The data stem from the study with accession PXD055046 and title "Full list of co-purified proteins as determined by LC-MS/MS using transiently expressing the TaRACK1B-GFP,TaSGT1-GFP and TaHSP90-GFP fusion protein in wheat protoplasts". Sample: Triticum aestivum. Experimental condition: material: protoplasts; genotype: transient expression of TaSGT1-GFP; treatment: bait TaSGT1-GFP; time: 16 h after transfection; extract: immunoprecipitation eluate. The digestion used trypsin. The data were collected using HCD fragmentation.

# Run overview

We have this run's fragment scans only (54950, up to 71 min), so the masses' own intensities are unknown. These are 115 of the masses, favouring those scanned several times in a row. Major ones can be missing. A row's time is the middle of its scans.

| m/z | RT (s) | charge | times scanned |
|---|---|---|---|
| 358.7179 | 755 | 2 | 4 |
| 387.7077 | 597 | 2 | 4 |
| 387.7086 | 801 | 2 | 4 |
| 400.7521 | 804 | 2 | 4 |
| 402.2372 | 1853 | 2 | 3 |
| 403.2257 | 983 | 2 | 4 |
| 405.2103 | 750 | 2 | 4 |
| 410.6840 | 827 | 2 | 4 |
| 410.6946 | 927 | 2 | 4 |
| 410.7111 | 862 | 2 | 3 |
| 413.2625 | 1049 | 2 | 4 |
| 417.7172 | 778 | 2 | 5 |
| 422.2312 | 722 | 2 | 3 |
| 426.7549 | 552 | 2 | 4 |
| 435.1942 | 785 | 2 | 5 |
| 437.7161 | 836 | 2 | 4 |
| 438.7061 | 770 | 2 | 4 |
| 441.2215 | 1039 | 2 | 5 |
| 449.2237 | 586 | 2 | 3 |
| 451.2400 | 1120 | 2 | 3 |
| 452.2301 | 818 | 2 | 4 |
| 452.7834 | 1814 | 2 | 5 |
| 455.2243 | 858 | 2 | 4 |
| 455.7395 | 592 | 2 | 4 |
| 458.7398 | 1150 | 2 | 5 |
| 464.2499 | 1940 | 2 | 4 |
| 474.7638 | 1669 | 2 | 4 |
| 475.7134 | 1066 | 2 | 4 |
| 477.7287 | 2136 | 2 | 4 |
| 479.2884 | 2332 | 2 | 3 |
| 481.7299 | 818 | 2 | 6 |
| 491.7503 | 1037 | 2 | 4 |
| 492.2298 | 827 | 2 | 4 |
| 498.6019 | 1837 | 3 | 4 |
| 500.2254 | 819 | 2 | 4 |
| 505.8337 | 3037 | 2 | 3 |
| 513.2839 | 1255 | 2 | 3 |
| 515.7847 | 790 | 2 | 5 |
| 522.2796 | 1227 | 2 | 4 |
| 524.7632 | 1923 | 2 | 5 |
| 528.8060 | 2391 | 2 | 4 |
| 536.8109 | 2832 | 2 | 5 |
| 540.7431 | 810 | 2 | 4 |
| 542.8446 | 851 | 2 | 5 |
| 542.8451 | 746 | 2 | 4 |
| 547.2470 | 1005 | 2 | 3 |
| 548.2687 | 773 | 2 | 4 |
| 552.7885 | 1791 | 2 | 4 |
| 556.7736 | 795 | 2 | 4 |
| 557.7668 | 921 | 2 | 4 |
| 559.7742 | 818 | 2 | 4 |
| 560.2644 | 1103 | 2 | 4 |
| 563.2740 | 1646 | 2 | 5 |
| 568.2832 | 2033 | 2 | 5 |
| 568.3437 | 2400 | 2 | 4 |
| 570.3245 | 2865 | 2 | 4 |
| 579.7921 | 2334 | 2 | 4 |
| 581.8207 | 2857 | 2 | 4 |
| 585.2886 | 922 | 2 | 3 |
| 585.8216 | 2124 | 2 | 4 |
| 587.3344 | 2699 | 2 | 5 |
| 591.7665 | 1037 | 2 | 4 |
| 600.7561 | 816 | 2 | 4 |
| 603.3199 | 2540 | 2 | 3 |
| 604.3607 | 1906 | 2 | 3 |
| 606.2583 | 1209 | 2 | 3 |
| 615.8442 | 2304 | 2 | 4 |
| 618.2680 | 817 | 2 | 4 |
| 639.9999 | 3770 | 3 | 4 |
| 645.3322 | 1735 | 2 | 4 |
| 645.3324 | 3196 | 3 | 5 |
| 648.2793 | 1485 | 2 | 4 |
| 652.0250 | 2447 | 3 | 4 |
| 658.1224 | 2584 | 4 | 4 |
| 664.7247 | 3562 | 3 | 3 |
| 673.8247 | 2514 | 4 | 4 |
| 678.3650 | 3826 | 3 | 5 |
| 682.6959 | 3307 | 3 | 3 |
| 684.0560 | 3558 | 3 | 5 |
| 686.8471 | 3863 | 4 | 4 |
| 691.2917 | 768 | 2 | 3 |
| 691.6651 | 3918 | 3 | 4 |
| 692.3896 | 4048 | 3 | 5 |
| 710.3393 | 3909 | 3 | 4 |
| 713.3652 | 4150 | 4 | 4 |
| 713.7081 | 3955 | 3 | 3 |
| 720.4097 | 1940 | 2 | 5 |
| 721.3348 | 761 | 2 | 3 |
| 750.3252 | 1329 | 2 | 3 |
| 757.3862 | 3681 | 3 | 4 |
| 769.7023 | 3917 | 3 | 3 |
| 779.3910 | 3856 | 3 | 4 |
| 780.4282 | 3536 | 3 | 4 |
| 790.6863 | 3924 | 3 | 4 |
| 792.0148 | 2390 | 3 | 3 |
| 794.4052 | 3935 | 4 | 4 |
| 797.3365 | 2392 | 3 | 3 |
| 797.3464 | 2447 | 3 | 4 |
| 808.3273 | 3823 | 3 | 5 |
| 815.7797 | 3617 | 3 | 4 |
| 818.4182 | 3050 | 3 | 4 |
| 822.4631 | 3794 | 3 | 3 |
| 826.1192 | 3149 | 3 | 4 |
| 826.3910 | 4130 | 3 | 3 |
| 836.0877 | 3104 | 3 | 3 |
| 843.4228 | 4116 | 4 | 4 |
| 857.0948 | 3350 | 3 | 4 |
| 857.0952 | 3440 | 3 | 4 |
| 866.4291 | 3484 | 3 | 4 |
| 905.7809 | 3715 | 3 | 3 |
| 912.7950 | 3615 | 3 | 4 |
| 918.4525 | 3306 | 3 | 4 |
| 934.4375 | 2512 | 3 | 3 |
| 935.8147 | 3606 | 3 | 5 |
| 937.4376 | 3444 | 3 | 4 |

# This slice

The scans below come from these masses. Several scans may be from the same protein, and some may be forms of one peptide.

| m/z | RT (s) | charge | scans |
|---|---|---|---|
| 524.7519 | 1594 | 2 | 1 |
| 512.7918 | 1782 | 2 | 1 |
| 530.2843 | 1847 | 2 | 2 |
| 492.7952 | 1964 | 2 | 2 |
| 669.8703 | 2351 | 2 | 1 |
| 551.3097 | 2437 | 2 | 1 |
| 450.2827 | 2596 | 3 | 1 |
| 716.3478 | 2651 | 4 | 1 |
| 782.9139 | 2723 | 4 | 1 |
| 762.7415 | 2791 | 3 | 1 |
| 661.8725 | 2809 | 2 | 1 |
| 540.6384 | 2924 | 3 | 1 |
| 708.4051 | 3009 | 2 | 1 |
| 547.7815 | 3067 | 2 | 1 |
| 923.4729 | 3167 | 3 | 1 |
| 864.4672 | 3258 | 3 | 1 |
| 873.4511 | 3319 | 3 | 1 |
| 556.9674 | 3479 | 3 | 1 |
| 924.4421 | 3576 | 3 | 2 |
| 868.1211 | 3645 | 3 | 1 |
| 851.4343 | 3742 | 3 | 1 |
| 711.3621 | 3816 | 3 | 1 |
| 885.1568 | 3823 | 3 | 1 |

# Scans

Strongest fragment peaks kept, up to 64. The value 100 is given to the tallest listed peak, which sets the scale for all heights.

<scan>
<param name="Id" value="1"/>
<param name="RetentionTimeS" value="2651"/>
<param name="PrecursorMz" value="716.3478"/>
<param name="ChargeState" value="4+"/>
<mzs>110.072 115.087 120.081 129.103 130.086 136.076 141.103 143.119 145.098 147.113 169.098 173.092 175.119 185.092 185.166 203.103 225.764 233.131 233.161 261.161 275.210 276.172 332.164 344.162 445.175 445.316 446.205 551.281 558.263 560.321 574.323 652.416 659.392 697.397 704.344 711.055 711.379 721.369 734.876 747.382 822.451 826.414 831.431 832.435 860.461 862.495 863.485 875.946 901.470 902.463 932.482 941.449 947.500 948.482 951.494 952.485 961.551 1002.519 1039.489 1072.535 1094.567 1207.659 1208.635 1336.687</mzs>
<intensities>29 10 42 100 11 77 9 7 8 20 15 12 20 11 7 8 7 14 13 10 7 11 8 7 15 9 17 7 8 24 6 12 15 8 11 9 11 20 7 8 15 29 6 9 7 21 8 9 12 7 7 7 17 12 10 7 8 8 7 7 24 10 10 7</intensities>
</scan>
Explained peaks:
- 129.10: y1-H2O
- 136.08: imm Y
- 120.08: imm F
- 110.07: imm H
- 826.41: y14++
- 1094.57: y9
- 147.11: y1
- 721.37: b6
- 947.50: y8
- 446.21: int PAYN
- 445.18: int EPSM
- 130.09: y1-NH3
- 704.34: b6-NH3
- 276.17: b2
- 1207.66: y10
- 445.32: y4
- 558.26: int PSMEI
- 332.16: int PAY
- 697.40: y6
- 1336.69: y11
- 860.46: y7
- 551.28: y14+++
- 941.45: y16++
- 275.21: y2
Plausible peptides:
#1 FKPAYNPYTEPSMEIFSYHDGLKK [0.99]
Protein: phenylalanine--tRNA ligase (CFC21_071628, A0A9R1HGI2)

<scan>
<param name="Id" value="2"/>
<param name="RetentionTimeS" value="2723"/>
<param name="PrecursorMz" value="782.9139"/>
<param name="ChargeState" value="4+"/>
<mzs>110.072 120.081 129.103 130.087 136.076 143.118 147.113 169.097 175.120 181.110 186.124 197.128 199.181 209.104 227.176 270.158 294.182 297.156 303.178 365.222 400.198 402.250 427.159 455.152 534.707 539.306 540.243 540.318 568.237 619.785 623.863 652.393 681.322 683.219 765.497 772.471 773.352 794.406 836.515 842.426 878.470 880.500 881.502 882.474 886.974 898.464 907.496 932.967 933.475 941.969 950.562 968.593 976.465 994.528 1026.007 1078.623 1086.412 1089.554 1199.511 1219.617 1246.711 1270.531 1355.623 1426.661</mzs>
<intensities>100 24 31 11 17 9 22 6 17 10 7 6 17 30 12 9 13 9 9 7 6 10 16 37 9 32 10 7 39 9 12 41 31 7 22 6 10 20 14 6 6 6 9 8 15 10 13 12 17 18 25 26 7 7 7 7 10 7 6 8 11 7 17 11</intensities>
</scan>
Explained peaks:
- 110.07: imm H
- 652.39: y5
- 568.24: b5
- 455.15: b4
- 539.31: y4
- 681.32: b6
- 209.10: int AH
- 950.56: y8
- 794.41: b7
- 941.97: b19++
- 175.12: y1
- 199.18: int II-CO
- 933.48: b19-H2O++ 13C
- 427.16: a4
- 886.97: y17++
- 836.52: y7
- 907.50: b8
- 932.97: b19-H2O++
- 623.86: y11++
- 227.18: int II
- 1246.71: y11
- 402.25: y3
- 540.24: a5
- 181.11: int AH-CO
- 898.46: b18++
- 303.18: y2
- 270.16: y4++
- 297.16: int PAQ
- 1219.62: b12
- 994.53: b9
- 1078.62: y9
- 1026.01: b21++
- 169.10: int PA
- 878.47: y17-NH3++
Plausible peptides:
#1 SDDHIIIISGPAHPGDGISPAQNAILHVQR [0.99]
Protein: K Homology domain-containing protein (LOC123077906, A0A3B6FKV1)

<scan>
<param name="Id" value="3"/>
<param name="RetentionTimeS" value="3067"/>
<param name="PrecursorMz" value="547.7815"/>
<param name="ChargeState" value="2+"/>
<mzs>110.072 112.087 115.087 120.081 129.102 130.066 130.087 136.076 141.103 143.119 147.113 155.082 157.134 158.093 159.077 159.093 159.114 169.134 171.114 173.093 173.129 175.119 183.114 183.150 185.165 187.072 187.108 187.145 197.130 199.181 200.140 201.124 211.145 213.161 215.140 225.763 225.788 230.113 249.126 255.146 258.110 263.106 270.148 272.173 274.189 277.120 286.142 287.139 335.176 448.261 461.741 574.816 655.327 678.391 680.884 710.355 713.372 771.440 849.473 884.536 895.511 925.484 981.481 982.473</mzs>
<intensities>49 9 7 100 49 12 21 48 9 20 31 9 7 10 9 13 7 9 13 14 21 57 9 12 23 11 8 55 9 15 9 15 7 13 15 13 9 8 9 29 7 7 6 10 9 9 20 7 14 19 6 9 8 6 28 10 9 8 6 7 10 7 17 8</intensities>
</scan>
Explained peaks:
- 120.08: imm F
- 129.10: y1-H2O
- 147.11: y1
- 130.09: y1-NH3
- 143.12: a2
- 286.14: b3
- 448.26: y4
- 981.48: y9
- 335.18: y3
- 171.11: b2
- 710.36: y6
Plausible peptides:
#1 LGDVFDIGMK [0.99]
Protein: phenylalanine--tRNA ligase (CFC21_071628, A0A9R1HGI2)

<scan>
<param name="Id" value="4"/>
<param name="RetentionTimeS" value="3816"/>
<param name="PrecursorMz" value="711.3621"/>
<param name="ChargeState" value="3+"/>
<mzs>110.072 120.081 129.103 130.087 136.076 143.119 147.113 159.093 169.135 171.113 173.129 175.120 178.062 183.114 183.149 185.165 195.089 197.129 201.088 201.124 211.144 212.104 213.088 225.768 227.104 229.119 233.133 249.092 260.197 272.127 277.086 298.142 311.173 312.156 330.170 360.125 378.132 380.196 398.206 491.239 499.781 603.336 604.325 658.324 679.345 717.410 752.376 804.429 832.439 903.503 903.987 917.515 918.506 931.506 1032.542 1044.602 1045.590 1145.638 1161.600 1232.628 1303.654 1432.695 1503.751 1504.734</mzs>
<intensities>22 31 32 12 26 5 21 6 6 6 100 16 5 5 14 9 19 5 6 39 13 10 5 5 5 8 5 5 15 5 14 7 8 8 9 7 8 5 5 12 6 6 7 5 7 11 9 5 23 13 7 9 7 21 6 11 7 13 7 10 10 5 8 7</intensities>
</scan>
Explained peaks:
- 173.13: a2
- 201.12: b2
- 129.10: y1-H2O
- 147.11: y1
- 260.20: y2
- 130.09: y1-NH3
- 1232.63: y10
- 1303.65: y11
- 330.17: int LDT
- 752.38: y13++
- 917.52: y7
- 312.16: int LDT-H2O
- 1503.75: y13
- 1161.60: y9
- 603.34: y5
- 1032.54: y8
- 159.09: imm W
- 183.11: b2-H2O
- 272.13: int AEA
- 1432.70: y12
Plausible peptides:
#1 TVLDTVAEAAEDWKIDDIK [0.99]
Protein: ABC transporter domain-containing protein (LOC123096984, A0A3B6JJL6)

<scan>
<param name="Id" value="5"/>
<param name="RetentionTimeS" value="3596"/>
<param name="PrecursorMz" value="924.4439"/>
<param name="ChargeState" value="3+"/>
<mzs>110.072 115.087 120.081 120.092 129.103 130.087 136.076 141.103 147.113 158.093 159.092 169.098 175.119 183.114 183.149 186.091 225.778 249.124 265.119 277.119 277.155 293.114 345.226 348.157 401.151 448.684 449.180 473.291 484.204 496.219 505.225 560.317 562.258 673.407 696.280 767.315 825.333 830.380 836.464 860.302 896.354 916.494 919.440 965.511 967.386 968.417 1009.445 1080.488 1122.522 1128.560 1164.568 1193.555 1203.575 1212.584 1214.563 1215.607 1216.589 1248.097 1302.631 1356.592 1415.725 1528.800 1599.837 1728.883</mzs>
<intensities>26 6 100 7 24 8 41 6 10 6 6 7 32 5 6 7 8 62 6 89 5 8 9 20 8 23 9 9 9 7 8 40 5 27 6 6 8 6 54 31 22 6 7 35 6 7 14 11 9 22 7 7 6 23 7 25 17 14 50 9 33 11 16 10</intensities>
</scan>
Explained peaks: none
Plausible peptides: not identified

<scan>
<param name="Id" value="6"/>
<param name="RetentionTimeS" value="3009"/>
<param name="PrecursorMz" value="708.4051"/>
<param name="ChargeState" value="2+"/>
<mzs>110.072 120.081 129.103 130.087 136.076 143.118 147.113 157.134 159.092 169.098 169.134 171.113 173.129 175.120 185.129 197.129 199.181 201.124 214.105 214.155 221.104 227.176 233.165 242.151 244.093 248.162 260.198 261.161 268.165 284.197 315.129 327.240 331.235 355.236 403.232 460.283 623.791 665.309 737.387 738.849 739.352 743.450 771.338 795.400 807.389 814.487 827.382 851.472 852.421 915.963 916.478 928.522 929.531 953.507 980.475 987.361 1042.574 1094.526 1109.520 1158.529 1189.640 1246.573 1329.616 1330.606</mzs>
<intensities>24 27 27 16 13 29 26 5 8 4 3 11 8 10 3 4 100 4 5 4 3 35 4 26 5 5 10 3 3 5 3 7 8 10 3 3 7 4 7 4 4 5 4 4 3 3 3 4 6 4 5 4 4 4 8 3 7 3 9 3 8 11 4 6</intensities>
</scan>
Explained peaks:
- 199.18: a2
- 227.18: b2
- 120.08: imm F
- 175.12: y1
- 1189.64: y10
- 1042.57: y9
- 743.45: y6
- 929.53: y8 13C
- 928.52: y8
- 814.49: y7
- 403.23: y3
Plausible peptides:
#1 ILFNNANLIVER [0.99]
Protein: ABC transporter domain-containing protein (LOC123096984, A0A3B6JJL6)
Likely also present: LIAGIIFM[Oxidation]HEQDYNEALK/3 at m/z 707.70, with y1 147.11, y2 260.20, y3 331.24, b4 355.24, y6 737.39, y8 980.48, y9 1109.52, y10 1246.57

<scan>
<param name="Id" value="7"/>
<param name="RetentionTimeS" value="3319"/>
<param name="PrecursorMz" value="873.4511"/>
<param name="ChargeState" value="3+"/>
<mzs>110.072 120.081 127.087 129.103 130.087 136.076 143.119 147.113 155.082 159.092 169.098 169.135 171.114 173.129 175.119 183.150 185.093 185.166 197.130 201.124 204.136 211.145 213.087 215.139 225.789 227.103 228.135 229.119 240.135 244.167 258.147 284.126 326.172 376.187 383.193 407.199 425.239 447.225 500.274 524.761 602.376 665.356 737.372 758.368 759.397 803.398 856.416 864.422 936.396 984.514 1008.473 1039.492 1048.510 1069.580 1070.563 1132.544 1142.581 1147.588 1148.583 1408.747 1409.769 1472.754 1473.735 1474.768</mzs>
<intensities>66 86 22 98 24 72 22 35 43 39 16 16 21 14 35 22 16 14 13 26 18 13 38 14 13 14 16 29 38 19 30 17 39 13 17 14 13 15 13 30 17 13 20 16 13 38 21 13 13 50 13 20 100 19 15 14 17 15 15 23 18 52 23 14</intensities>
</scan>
Explained peaks:
- 1048.51: y9
- 129.10: y1-H2O
- 120.08: imm F
- 1472.75: y13
- 984.51: y9-CH4SO
- 326.17: int PDI
- 147.11: y1
- 524.76: y9++
- 130.09: y1-NH3
- 1408.75: y13-CH4SO
- 143.12: a2
- 171.11: b2
- 244.17: a3
- 383.19: b4-H2O
- 602.38: y5
- 284.13: int APD
- 1148.58: y10 13C
- 447.23: int VEFA
- 1147.59: y10
- 425.24: int PDIV
- 376.19: int VEF
- 864.42: y7
- 500.27: b5
Plausible peptides:
#1 LGTEVTVVEFAPDIVPSM[Oxidation]DGEIRK [0.90]
Protein: Dihydrolipoyl dehydrogenase (LOC123180227, A0A3B5ZQM6)

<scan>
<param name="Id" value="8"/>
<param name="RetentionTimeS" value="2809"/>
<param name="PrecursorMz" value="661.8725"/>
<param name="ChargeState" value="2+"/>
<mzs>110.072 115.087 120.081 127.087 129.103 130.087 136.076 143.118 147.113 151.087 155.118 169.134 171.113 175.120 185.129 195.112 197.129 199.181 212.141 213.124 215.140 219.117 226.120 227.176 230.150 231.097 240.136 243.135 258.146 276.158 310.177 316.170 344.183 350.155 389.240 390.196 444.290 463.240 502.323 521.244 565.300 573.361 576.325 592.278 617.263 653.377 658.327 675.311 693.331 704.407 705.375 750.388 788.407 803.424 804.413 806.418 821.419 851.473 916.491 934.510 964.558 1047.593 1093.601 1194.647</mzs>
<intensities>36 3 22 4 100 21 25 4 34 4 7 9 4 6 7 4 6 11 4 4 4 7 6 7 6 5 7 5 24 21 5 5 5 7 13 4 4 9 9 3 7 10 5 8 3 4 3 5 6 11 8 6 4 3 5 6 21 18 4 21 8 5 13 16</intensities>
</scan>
Explained peaks:
- 129.10: y1-H2O
- 147.11: y1
- 258.15: y2-H2O
- 120.08: imm F
- 821.42: b7
- 130.09: y1-NH3
- 934.51: b8
- 276.16: y2
- 851.47: y7
- 1194.65: y10
- 1093.60: y9
- 389.24: y3
- 704.41: y6
- 199.18: int LI-CO
- 573.36: y5
- 502.32: y4
- 463.24: int LFMA
- 964.56: y8
- 227.18: int LI
- 350.16: int FMA
- 185.13: int AL
- 230.15: b2
- 750.39: b6
- 310.18: b5++
- 316.17: int MAL
- 231.10: int TE
- 243.14: int EL
- 344.18: int TEL
- 1047.59: b9
- 213.12: b2-NH3
- 916.49: b8-H2O
- 215.14: int EL-CO
- 212.14: b2-H2O
- 521.24: int ELFM
Plausible peptides:
#1 KTELFMALIEK [0.99]

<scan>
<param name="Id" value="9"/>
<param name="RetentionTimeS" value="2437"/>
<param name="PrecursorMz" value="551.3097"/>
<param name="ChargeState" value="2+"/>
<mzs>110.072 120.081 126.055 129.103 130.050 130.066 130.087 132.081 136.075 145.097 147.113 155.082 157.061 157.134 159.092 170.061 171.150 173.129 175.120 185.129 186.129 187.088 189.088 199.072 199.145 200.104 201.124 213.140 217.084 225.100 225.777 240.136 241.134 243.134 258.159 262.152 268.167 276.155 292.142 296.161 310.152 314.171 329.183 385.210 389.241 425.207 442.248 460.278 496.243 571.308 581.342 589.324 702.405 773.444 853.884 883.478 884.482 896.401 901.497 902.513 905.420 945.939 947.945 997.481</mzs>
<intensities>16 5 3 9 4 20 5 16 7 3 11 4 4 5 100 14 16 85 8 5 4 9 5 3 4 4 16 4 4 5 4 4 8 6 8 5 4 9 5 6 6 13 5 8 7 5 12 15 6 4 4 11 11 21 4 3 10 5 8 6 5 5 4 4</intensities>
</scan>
Explained peaks:
- 173.13: a2
- 773.44: y7
- 201.12: b2
- 460.28: y4
- 314.17: int ALE
- 442.25: y8-H2O++
- 147.11: y1
- 702.41: y6
- 589.32: y5
- 884.48: y8-NH3
- 276.16: y2
- 129.10: y1-H2O
- 901.50: y8
- 385.21: int ALEA
- 389.24: y3
- 296.16: int ALE-H2O
- 329.18: b3
- 130.09: y1-NH3
- 571.31: y5-H2O
Plausible peptides:
#1 SLQALEALEK [0.50]
#2 SLQALEAIEK [0.50]
The sequence fits with Ile and with Leu.
Protein: Uncharacterized protein (CFC21_025751, A0A9R1EJE5)

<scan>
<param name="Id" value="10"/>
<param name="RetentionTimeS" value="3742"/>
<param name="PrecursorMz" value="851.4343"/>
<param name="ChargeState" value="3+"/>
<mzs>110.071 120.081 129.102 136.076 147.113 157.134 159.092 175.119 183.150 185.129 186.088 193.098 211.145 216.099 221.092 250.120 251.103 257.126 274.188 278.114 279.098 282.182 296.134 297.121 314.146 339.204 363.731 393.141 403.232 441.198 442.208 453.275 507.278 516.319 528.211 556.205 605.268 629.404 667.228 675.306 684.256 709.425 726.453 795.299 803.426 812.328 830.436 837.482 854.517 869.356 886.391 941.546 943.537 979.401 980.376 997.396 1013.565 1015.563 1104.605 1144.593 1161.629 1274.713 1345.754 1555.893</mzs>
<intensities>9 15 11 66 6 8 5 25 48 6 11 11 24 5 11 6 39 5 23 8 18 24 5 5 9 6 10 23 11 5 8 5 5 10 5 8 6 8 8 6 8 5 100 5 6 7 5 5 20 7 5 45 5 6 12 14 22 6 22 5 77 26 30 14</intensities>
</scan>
Explained peaks:
- 726.45: y6
- 1161.63: y10
- 136.08: imm Y
- 183.15: int PI-CO
- 941.55: y8
- 251.10: a2
- 1345.75: y12
- 1274.71: y11
- 175.12: y1
- 282.18: int PIA
- 211.15: int PI
- 274.19: y2
- 393.14: b3
- 1104.61: y9
- 854.52: y7
- 279.10: b2
- 997.40: b9
- 1555.89: y14
- 980.38: b9-NH3
- 403.23: y3
- 193.10: int YG-CO
- 186.09: int QG
- 221.09: int YG
- 363.73: y6++
- 516.32: y4
- 314.15: int QGQ
- 684.26: b6
- 556.21: b4
- 157.13: int IA-CO
- 278.11: int YN
- 667.23: b6-NH3
- 629.40: y5
- 812.33: b7
- 869.36: b8
- 250.12: int YN-CO
- 185.13: int IA
- 979.40: b9-H2O
- 339.20: int QPI
- 528.21: a4
- 837.48: y7-NH3
- 795.30: b7-NH3
- 216.10: int SQ
- 257.13: int GAQ
- 709.43: y6-NH3
- 453.28: int PLLE
- 1144.59: y10-NH3
Plausible peptides:
#1 DYNYGAQGQPIAIGYSQPLLEVR [0.99]
Protein: phenylalanine--tRNA ligase (CFC21_071628, A0A9R1HGI2)

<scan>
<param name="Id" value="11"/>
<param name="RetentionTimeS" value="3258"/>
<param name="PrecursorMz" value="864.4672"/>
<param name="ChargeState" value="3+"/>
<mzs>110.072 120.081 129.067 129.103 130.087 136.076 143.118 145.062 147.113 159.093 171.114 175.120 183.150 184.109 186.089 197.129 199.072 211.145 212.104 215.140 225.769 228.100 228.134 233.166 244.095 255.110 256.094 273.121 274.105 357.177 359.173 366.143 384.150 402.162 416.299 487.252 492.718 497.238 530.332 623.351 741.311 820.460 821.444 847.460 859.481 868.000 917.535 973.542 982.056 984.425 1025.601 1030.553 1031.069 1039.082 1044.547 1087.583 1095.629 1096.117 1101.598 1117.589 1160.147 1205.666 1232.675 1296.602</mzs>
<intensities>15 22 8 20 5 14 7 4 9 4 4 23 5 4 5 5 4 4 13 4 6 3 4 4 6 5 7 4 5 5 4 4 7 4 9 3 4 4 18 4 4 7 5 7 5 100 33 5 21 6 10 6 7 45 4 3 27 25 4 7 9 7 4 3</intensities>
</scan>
Explained peaks:
- 868.00: y15++
- 1039.08: y18++
- 917.54: y16++
- 1095.63: y19++
- 175.12: y1
- 982.06: y17++
- 530.33: y4
- 212.10: int PN
- 1025.60: y9
- 1160.15: y20++
- 129.07: b2
- 143.12: int VA-CO
- 384.15: b5-H2O
- 256.09: int GSE-H2O
- 244.10: int NE
- 859.48: y15-NH3++
- 357.18: int ELN
- 186.09: b3
- 274.11: int GSE
- 197.13: int VP
- 255.11: b4-H2O
- 973.54: y17-NH3++
- 215.14: int TL
- 497.24: b6-H2O
- 402.16: b5
- 145.06: int GS
- 171.11: int VA
- 273.12: b4
- 228.13: int LN
- 184.11: int PN-CO
- 741.31: b8-NH3
Plausible peptides:
#1 GAGSELNEVPNQTLRPVALDLIER [0.90]
Protein: Peroxidase (CFC21_020245, A0A9R1E754)

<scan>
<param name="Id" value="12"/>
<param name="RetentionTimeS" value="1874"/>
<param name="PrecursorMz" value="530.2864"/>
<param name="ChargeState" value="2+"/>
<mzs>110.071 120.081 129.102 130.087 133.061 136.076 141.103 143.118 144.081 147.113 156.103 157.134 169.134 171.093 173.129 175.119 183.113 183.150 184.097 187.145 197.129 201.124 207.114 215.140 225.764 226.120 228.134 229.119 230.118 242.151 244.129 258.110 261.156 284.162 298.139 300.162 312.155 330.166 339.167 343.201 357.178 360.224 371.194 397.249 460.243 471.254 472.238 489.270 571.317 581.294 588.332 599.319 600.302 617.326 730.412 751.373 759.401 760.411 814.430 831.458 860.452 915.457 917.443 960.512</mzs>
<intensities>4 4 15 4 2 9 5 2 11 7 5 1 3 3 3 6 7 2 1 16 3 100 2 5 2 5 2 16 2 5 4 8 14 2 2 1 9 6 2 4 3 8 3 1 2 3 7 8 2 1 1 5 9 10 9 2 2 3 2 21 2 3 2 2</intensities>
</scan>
Explained peaks:
- 201.12: a2
- 831.46: y7
- 187.15: int IT-CO
- 229.12: b2
- 129.10: y1-H2O
- 261.16: y2
- 617.33: y5
- 730.41: y6
- 600.30: y5-NH3
- 312.16: b3-H2O
- 360.22: y3
- 258.11: int QE
- 489.27: y4
- 472.24: y4-NH3
- 147.11: y1
- 330.17: b3
- 599.32: y5-H2O
- 215.14: int IT
- 242.15: int LQ
- 130.09: y1-NH3
- 343.20: y3-NH3
- 244.13: y2-NH3
- 357.18: int QEV
- 371.19: int LQE
- 471.25: y4-H2O
- 197.13: int IT-H2O
- 814.43: y7-NH3
- 339.17: int QEV-H2O
- 300.16: y5-H2O++
Plausible peptides:
#1 DITLQEVNK [0.99]
Protein: Uncharacterized protein (CFC21_025751, A0A9R1EJE5)

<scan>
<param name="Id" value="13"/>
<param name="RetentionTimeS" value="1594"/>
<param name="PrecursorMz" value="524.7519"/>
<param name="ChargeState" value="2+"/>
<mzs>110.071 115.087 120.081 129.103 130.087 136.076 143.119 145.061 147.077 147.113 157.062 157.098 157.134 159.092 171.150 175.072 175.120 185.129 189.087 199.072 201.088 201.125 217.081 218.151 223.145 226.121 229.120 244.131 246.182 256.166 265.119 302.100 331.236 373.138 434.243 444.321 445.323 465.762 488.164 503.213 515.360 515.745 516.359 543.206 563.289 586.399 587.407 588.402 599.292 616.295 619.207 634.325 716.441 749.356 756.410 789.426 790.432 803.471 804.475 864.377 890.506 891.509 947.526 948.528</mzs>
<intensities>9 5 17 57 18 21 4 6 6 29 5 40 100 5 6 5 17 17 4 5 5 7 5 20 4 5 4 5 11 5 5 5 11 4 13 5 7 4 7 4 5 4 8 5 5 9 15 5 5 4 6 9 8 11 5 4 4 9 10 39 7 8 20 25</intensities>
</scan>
Explained peaks:
- 157.13: a2
- 129.10: y1-H2O
- 864.38: y8
- 147.11: y1
- 130.09: y1-NH3
- 185.13: b2
- 434.24: y4
- 749.36: y7
- 246.18: y2
- 634.33: y6
- 563.29: y5
- 302.10: int DDA
- 515.75: prec-H2O++
- 373.14: int DAEG
Plausible peptides:
#1 AIDDAEGMVK [0.99]
Protein: Dihydrolipoyl dehydrogenase (LOC123180227, A0A3B5ZQM6)

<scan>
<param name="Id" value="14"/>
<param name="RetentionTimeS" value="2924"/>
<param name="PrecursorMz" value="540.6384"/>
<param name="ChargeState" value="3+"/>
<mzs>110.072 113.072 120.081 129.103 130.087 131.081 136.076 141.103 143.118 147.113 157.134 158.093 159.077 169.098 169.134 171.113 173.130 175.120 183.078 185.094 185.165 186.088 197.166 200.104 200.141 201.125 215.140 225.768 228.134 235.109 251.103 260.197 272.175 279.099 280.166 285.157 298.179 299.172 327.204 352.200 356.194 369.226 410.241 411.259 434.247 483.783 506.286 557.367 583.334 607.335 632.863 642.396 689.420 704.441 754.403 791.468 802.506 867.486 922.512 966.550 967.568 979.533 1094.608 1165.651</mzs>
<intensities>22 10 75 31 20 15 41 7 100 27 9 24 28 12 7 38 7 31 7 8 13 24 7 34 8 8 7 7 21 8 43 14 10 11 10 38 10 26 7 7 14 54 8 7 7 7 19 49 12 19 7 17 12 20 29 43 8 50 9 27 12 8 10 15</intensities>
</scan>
Explained peaks:
- 143.12: a2
- 120.08: imm F
- 369.23: y3
- 867.49: y7
- 285.16: b3
- 171.11: b2
- 200.10: int AQ
- 175.12: y1
- 754.40: y6
- 966.55: y8
- 299.17: int LNA
- 186.09: int NA
- 158.09: y1-NH3
- 110.07: imm H
- 228.13: int LN
- 506.29: y4
- 607.34: y5
- 1165.65: y10
- 356.19: b4
- 583.33: y10++
- 272.18: y2
- 1094.61: y9
- 200.14: int LN-CO
- 352.20: y3-NH3
- 434.25: y7++
- 483.78: y8++
- 632.86: y11++
Plausible peptides:
#1 GLNAVAQVLFTHPPR [0.99]
Protein: K Homology domain-containing protein (LOC123077906, A0A3B6FKV1)

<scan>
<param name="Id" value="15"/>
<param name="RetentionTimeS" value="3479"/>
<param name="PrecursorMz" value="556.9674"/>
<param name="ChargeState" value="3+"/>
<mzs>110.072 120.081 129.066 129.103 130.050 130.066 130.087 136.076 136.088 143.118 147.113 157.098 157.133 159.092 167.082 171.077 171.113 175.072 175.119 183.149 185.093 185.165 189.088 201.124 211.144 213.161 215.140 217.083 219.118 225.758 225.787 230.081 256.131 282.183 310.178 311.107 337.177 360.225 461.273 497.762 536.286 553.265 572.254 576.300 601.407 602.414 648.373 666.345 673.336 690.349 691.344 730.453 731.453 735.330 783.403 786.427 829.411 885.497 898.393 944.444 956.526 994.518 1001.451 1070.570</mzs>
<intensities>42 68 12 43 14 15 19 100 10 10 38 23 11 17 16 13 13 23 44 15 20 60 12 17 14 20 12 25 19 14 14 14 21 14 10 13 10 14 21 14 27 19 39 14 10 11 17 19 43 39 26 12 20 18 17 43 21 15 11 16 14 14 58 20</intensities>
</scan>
Explained peaks:
- 120.08: imm F
- 185.17: a2
- 175.12: y1
- 673.34: y5
- 786.43: y6
- 110.07: imm H
- 572.25: int PSAMNA
- 536.29: y4
- 256.13: int PSA
- 1070.57: y9
- 213.16: b2
- 885.50: y7
- 956.53: y8
- 337.18: y5++
Plausible peptides:
#1 VIPSAMNAVLHVFDR [0.99]
Protein: K Homology domain-containing protein (LOC123077906, A0A3B6FKV1)

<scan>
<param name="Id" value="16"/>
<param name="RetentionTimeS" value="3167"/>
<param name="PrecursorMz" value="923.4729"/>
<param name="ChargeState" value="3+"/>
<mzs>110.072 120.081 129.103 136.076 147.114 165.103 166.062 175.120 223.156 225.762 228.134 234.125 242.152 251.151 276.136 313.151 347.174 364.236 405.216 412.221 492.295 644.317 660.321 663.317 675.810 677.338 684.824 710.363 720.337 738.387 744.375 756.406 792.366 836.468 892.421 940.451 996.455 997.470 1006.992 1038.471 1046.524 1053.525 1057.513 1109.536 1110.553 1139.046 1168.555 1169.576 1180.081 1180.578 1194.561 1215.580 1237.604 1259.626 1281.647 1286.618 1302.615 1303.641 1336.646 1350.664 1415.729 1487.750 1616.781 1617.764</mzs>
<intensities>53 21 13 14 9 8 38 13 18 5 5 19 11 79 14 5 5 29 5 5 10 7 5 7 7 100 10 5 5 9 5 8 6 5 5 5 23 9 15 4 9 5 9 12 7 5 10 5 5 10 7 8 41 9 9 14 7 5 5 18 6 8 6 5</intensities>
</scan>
Explained peaks:
- 677.34: y6
- 251.15: b2
- 110.07: imm H
- 1237.60: y12
- 364.24: b3
- 996.46: y9
- 120.08: imm F
- 1350.66: y13
- 223.16: a2
- 1006.99: y19++
- 136.08: imm Y
- 175.12: y1
- 1109.54: y10
- 242.15: int LQ
- 1180.58: y11
- 492.30: b4
- 1281.65: b11
- 1057.51: y20++
- 1046.52: b19++
- 1259.63: y23++
- 738.39: b6-H2O
- 1487.75: y14
- 756.41: b6
- 1194.56: y22-NH3++
- 792.37: y7
- 1616.78: y15
- 405.22: int LQY
- 660.32: y6-NH3
- 744.38: y14++
- 1053.53: b9
- 1139.05: y21++
Plausible peptides:
#1 IHLQYTPEAVEHLGALGFDPNYGAR [0.90]
Protein: Clp R domain-containing protein (CFC21_082870, A0A9R1I897)

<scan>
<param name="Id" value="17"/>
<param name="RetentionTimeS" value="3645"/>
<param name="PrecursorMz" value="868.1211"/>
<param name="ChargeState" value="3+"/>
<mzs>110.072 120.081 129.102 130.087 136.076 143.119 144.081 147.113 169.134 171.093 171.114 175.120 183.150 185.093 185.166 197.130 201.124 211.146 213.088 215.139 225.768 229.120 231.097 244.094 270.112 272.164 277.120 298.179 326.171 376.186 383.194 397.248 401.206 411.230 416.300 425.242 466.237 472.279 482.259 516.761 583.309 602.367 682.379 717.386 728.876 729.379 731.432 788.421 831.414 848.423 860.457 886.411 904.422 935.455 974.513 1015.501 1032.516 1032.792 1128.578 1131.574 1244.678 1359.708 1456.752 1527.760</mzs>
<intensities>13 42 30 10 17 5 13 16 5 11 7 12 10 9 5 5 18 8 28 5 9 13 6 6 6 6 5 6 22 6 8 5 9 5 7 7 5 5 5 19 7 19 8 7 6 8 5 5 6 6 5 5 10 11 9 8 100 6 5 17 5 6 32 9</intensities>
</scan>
Compared with scan 7, this peptide measures about 15.99 Da lighter. The peaks in common include that scan's b2, y1 and y5. Shifted by that mass, divided by the ion's charge: that scan's y7 to 848.42, y9 to 1032.52, y9++ to 516.76, y10 to 1131.57, y13 to 1456.75.
Explained peaks:
- 1032.52: y9
- 120.08: imm F
- 1456.75: y13
- 129.10: y1-H2O
- 213.09: int PD
- 326.17: int PDI
- 516.76: y9++
- 602.37: y5
- 201.12: int VT
- 1131.57: y10
- 147.11: y1
- 229.12: int EV
- 935.46: y8
- 130.09: y1-NH3
- 185.09: int PS
- 401.21: b4
- 1527.76: y14
- 383.19: b4-H2O
- 1015.50: y9-NH3
- 729.38: y13++ 13C
- 682.38: b7-H2O
- 171.11: b2
- 583.31: b6-H2O
- 416.30: y3
- 425.24: int PDIV
- 717.39: y6
- 376.19: int VEF
- 831.41: y7-NH3
- 272.16: b3
- 848.42: y7
- 728.88: y13++
- 1359.71: y12
- 231.10: int TE
- 1244.68: y11
- 1128.58: b11-H2O
- 482.26: b5-H2O
- 197.13: int VP
- 397.25: int IVPS
- 169.13: int VP-CO
- 143.12: a2
- 277.12: int EF
Plausible peptides:
#1 LGTEVTVVEFAPDIVPSMDGEIRK [0.99]
Protein: Dihydrolipoyl dehydrogenase (LOC123180227, A0A3B5ZQM6)

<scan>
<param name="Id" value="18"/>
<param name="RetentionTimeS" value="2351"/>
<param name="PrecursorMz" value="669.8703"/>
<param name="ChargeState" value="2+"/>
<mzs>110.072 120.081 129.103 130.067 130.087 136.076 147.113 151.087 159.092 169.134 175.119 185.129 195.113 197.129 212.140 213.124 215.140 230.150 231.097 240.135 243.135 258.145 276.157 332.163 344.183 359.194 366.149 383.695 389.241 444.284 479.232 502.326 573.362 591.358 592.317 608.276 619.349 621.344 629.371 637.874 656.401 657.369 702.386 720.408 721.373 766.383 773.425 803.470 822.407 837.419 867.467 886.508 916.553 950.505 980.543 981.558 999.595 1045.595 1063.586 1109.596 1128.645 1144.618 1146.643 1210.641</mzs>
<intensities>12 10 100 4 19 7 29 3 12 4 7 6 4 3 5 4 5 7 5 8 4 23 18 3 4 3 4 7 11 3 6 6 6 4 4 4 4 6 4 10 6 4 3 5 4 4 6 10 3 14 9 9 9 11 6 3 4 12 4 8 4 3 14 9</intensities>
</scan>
Relative to scan 8, the neutral mass is about 16.00 Da heavier. Recurring here: scan 8's b2, y1, y2, y3, y4 and y5. Shifted by that mass: that scan's b6 to 766.38, b7 to 837.42, b8 to 950.51, b9 to 1063.59, y7 to 867.47.
Explained peaks:
- 129.10: y1-H2O
- 147.11: y1
- 258.15: y2-H2O
- 130.09: y1-NH3
- 276.16: y2
- 1146.64: y10-CH4SO
- 837.42: b7
- 1045.60: y9-CH4SO
- 950.51: b8
- 389.24: y3
- 637.87: prec-CH4SO++
- 803.47: y7-CH4SO
- 120.08: imm F
- 867.47: y7
- 886.51: b8-CH4SO
- 916.55: y8-CH4SO
- 1210.64: y10
- 1109.60: y9
- 230.15: b2
- 383.70: b6++
- 573.36: y5
- 502.33: y4
- 656.40: y6-CH4SO
- 479.23: int LFM[Oxidation]A
- 773.43: b7-CH4SO
- 980.54: y8
- 185.13: int AL
- 212.14: b2-H2O
- 231.10: int TE
- 215.14: int EL-CO
- 213.12: b2-NH3
- 243.14: int EL
- 999.60: b9-CH4SO
- 619.35: b5
- 366.15: int FM[Oxidation]A
- 766.38: b6
- 344.18: int TEL
- 1063.59: b9
- 359.19: b3
- 332.16: int M[Oxidation]AL
- 702.39: y6-H2O
Plausible peptides:
#1 KTELFM[Oxidation]ALIEK [0.99]

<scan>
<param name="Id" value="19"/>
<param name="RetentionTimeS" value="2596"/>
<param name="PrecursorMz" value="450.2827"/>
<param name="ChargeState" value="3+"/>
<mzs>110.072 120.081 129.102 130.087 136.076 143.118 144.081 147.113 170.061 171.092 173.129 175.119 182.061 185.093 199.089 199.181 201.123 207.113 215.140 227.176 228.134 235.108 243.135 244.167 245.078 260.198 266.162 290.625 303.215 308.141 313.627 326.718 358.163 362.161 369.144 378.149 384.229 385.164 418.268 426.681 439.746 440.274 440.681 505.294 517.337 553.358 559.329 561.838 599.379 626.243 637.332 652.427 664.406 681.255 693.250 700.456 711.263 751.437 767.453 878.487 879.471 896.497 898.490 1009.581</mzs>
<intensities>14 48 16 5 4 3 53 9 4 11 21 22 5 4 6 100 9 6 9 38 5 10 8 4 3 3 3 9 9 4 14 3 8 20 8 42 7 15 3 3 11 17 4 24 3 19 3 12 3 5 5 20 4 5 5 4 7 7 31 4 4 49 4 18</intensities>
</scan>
Explained peaks:
- 199.18: a2
- 896.50: y7
- 227.18: b2
- 767.45: y6
- 505.29: y8++
- 175.12: y1
- 652.43: y5
- 553.36: y4
- 1009.58: y8
- 440.27: y3
- 110.07: imm H
- 561.84: y9++
- 439.75: y7-H2O++
- 215.14: int LE-CO
- 303.22: y2
- 243.14: int LE
- 358.16: int LED
- 384.23: y6++
- 879.47: y7-NH3
- 878.49: y7-H2O
- 245.08: int ED
- 326.72: y5++
- 266.16: int HK
Plausible peptides:
#1 LLLLEDVLHKR [0.99]
Protein: Clp R domain-containing protein (CFC21_082870, A0A9R1I897)

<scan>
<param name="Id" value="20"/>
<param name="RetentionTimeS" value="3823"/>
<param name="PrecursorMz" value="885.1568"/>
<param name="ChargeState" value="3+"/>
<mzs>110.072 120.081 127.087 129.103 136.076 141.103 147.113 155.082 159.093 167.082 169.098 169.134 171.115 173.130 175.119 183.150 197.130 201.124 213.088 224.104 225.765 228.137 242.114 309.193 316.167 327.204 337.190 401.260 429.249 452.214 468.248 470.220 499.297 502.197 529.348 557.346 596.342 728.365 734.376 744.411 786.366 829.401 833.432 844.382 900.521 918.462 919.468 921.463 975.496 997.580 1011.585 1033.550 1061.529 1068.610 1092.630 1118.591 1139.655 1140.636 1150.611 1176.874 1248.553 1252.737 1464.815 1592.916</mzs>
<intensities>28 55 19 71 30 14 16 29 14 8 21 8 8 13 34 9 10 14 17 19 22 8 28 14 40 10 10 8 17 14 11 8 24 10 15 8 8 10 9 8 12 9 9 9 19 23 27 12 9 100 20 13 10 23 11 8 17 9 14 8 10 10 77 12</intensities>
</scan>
Explained peaks:
- 997.58: y10
- 1464.82: y15
- 120.08: imm F
- 316.17: int PAF
- 175.12: y1
- 136.08: imm Y
- 155.08: b2
- 242.11: b3
- 499.30: y10++
- 1068.61: y11
- 169.10: int PA
- 900.52: y9
- 127.09: a2
- 224.10: b3-H2O
- 213.09: int PD
- 1139.66: y12
- 429.25: int PAFI
- 529.35: y5
- 201.12: int SI
- 141.10: int PA-CO
- 452.21: b5-H2O
- 173.13: int SI-CO
- 1592.92: y16
- 1092.63: y21++
- 468.25: int PDIAA
- 1252.74: y13
- 1061.53: b10
- 337.19: b4-H2O
- 228.14: int NI
- 171.12: int AV
- 557.35: int PAFIK
- 470.22: b5
Plausible peptides:
#1 GPSIDYPAFIKPDIAAPGSNILAAVR [0.90]
Protein: Subtilisin-like protease (LOC123146546, A0A3B5Z5U8)

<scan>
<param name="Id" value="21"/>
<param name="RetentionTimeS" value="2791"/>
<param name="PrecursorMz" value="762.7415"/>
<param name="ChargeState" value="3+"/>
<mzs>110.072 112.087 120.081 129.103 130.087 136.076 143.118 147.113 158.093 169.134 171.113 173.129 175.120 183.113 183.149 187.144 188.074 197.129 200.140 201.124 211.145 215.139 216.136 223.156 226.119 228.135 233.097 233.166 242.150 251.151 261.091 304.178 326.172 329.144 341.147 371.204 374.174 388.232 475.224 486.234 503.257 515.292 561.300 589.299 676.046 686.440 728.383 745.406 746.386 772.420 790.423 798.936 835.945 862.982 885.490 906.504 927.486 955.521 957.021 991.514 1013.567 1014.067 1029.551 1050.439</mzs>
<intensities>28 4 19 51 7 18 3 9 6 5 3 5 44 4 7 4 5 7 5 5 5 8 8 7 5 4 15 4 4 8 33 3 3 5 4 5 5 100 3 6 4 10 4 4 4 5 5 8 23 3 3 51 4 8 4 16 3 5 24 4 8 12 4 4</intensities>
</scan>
Explained peaks:
- 798.94: y13++
- 175.12: y1
- 261.09: b2
- 957.02: y16++
- 906.50: y15++
- 233.10: a2
- 1014.07: y17++ 13C
- 515.29: y8++
- 862.98: y14++
- 1013.57: y17++
- 158.09: y1-NH3
- 371.20: int VDR
- 374.17: b3
- 686.44: y5
- 112.09: imm R-NH3
- 676.05: y17+++
- 475.22: b4
- 790.42: y13-NH3++
Plausible peptides:
#1 MEITSKPIELDEVDREIIR [0.90]
Protein: Clp R domain-containing protein (CFC21_082870, A0A9R1I897)

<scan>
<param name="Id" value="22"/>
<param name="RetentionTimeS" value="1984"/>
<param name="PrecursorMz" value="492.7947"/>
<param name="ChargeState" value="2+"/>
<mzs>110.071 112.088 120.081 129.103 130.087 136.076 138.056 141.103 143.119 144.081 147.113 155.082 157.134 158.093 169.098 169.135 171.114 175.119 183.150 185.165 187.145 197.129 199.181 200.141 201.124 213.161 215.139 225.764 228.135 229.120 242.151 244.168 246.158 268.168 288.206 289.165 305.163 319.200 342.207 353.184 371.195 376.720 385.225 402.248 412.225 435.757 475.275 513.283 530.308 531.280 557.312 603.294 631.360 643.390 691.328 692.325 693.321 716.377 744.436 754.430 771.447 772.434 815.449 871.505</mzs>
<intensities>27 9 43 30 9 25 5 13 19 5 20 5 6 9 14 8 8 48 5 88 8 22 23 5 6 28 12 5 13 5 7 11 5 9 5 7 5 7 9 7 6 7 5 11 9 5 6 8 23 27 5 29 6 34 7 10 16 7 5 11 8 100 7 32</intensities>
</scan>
Explained peaks:
- 772.43: y6
- 185.17: a2
- 175.12: y1
- 643.39: y5
- 871.51: y7
- 213.16: b2
- 530.31: y4
- 228.14: int LN
- 402.25: y3
- 754.43: y6-H2O
- 342.21: b3
- 158.09: y1-NH3
- 112.09: imm R-NH3
- 513.28: y4-NH3
- 289.17: y2
- 353.18: int EIQ-H2O
- 242.15: int IQ
- 201.12: int VE-CO
- 371.20: int EIQ
- 200.14: int LN-CO
- 229.12: int VE
- 385.23: y3-NH3
Plausible peptides:
#1 IVEIQLNR [0.98]
Protein: Clp R domain-containing protein (CFC21_082870, A0A9R1I897)

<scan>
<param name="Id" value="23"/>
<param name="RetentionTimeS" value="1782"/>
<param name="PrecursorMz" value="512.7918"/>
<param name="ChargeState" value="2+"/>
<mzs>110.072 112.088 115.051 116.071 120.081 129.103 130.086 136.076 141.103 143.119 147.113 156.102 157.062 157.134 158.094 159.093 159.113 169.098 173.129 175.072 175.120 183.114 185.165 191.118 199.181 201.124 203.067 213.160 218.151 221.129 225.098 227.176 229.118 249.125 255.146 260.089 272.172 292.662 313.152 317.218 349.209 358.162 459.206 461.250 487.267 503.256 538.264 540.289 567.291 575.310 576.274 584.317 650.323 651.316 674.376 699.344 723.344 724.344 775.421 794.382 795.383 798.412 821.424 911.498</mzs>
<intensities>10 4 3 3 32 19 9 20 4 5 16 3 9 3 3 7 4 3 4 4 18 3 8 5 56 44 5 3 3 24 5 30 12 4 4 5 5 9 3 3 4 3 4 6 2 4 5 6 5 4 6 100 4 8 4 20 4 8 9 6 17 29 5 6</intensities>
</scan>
Explained peaks:
- 584.32: y5
- 199.18: a2
- 227.18: b2
- 798.41: y7
- 699.34: y6
- 175.12: y1
- 292.66: y5++
- 185.17: int LV-CO
- 911.50: y8
- 272.17: y2
- 567.29: y5-NH3
- 255.15: y2-NH3
- 112.09: imm R-NH3
- 158.09: y1-NH3
- 213.16: int LV
- 313.15: int PNT
- 487.27: y4
Plausible peptides:
#1 LLVDPNTPR [0.99]
Protein: RanBP2-type domain-containing protein (CFC21_014651, A0A9R1IZC9)

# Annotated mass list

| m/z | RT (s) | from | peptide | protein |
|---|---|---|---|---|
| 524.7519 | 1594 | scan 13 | AIDDAEGMVK | Dihydrolipoyl dehydrogenase (A0A3B5ZQM6) |
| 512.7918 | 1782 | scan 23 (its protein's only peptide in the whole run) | LLVDPNTPR | RanBP2-type domain-containing protein (A0A9R1IZC9) (rests on one peptide) |
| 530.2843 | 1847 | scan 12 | DITLQEVNK | Uncharacterized protein (A0A9R1EJE5) |
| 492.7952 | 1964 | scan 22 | IVEIQLNR | Clp R domain-containing protein (A0A9R1I897) |
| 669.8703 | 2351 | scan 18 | KTELFM[Oxidation]ALIEK | - |
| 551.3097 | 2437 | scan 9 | SLQALEALEK (I or L uncertain) | Uncharacterized protein (A0A9R1EJE5) |
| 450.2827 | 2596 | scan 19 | LLLLEDVLHKR | Clp R domain-containing protein (A0A9R1I897) |
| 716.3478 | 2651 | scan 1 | FKPAYNPYTEPSMEIFSYHDGLKK | phenylalanine--tRNA ligase (A0A9R1HGI2) |
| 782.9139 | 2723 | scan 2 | SDDHIIIISGPAHPGDGISPAQNAILHVQR | K Homology domain-containing protein (A0A3B6FKV1) |
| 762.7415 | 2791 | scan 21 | MEITSKPIELDEVDREIIR | Clp R domain-containing protein (A0A9R1I897) |
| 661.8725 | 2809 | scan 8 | KTELFMALIEK | - |
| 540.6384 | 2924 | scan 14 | GLNAVAQVLFTHPPR | K Homology domain-containing protein (A0A3B6FKV1) |
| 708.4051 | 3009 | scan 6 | ILFNNANLIVER | ABC transporter domain-containing protein (A0A3B6JJL6) |
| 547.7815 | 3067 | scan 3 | LGDVFDIGMK | phenylalanine--tRNA ligase (A0A9R1HGI2) |
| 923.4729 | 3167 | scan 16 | IHLQYTPEAVEHLGALGFDPNYGAR | Clp R domain-containing protein (A0A9R1I897) |
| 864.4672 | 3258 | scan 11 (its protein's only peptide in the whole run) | GAGSELNEVPNQTLRPVALDLIER | Peroxidase (A0A9R1E754) (rests on one peptide) |
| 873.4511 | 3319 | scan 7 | LGTEVTVVEFAPDIVPSM[Oxidation]DGEIRK | Dihydrolipoyl dehydrogenase (A0A3B5ZQM6) |
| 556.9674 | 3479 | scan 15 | VIPSAMNAVLHVFDR | K Homology domain-containing protein (A0A3B6FKV1) |
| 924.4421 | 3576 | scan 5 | unassigned | - |
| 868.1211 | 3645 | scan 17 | LGTEVTVVEFAPDIVPSMDGEIRK | Dihydrolipoyl dehydrogenase (A0A3B5ZQM6) |
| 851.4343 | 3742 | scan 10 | DYNYGAQGQPIAIGYSQPLLEVR | phenylalanine--tRNA ligase (A0A9R1HGI2) |
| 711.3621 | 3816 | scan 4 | TVLDTVAEAAEDWKIDDIK | ABC transporter domain-containing protein (A0A3B6JJL6) |
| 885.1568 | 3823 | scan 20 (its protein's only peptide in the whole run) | GPSIDYPAFIKPDIAAPGSNILAAVR | Subtilisin-like protease (A0A3B5Z5U8) (rests on one peptide) |

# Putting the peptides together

- Scans 1, 3 and 10: 3 peptides of phenylalanine--tRNA ligase (CFC21_071628, A0A9R1HGI2). These scans cover residues 101-110, 210-232 and 406-429 of its 498 residues.
- Scans 2, 14 and 15: 3 peptides of K Homology domain-containing protein (LOC123077906, A0A3B6FKV1). These scans cover residues 174-188, 271-285 and 417-446 of its 708 residues.
- Scans 4 and 6: 2 peptides of ABC transporter domain-containing protein (LOC123096984, A0A3B6JJL6). These scans cover residues 438-449 and 506-524 of its 692 residues.
- Scans 7, 13 and 17: 2 peptides of Dihydrolipoyl dehydrogenase (LOC123180227, A0A3B5ZQM6). These scans cover residues 234-257 and 428-437 of its 505 residues.
- Scans 9 and 12: 2 peptides of Uncharacterized protein (CFC21_025751, A0A9R1EJE5). These scans cover residues 183-192 and 308-316 of its 403 residues.
- Scans 16, 19, 21 and 22: 4 peptides of Clp R domain-containing protein (CFC21_082870, A0A9R1I897). These scans cover residues 496-514, 656-666, 877-884 and 894-918 of its 991 residues.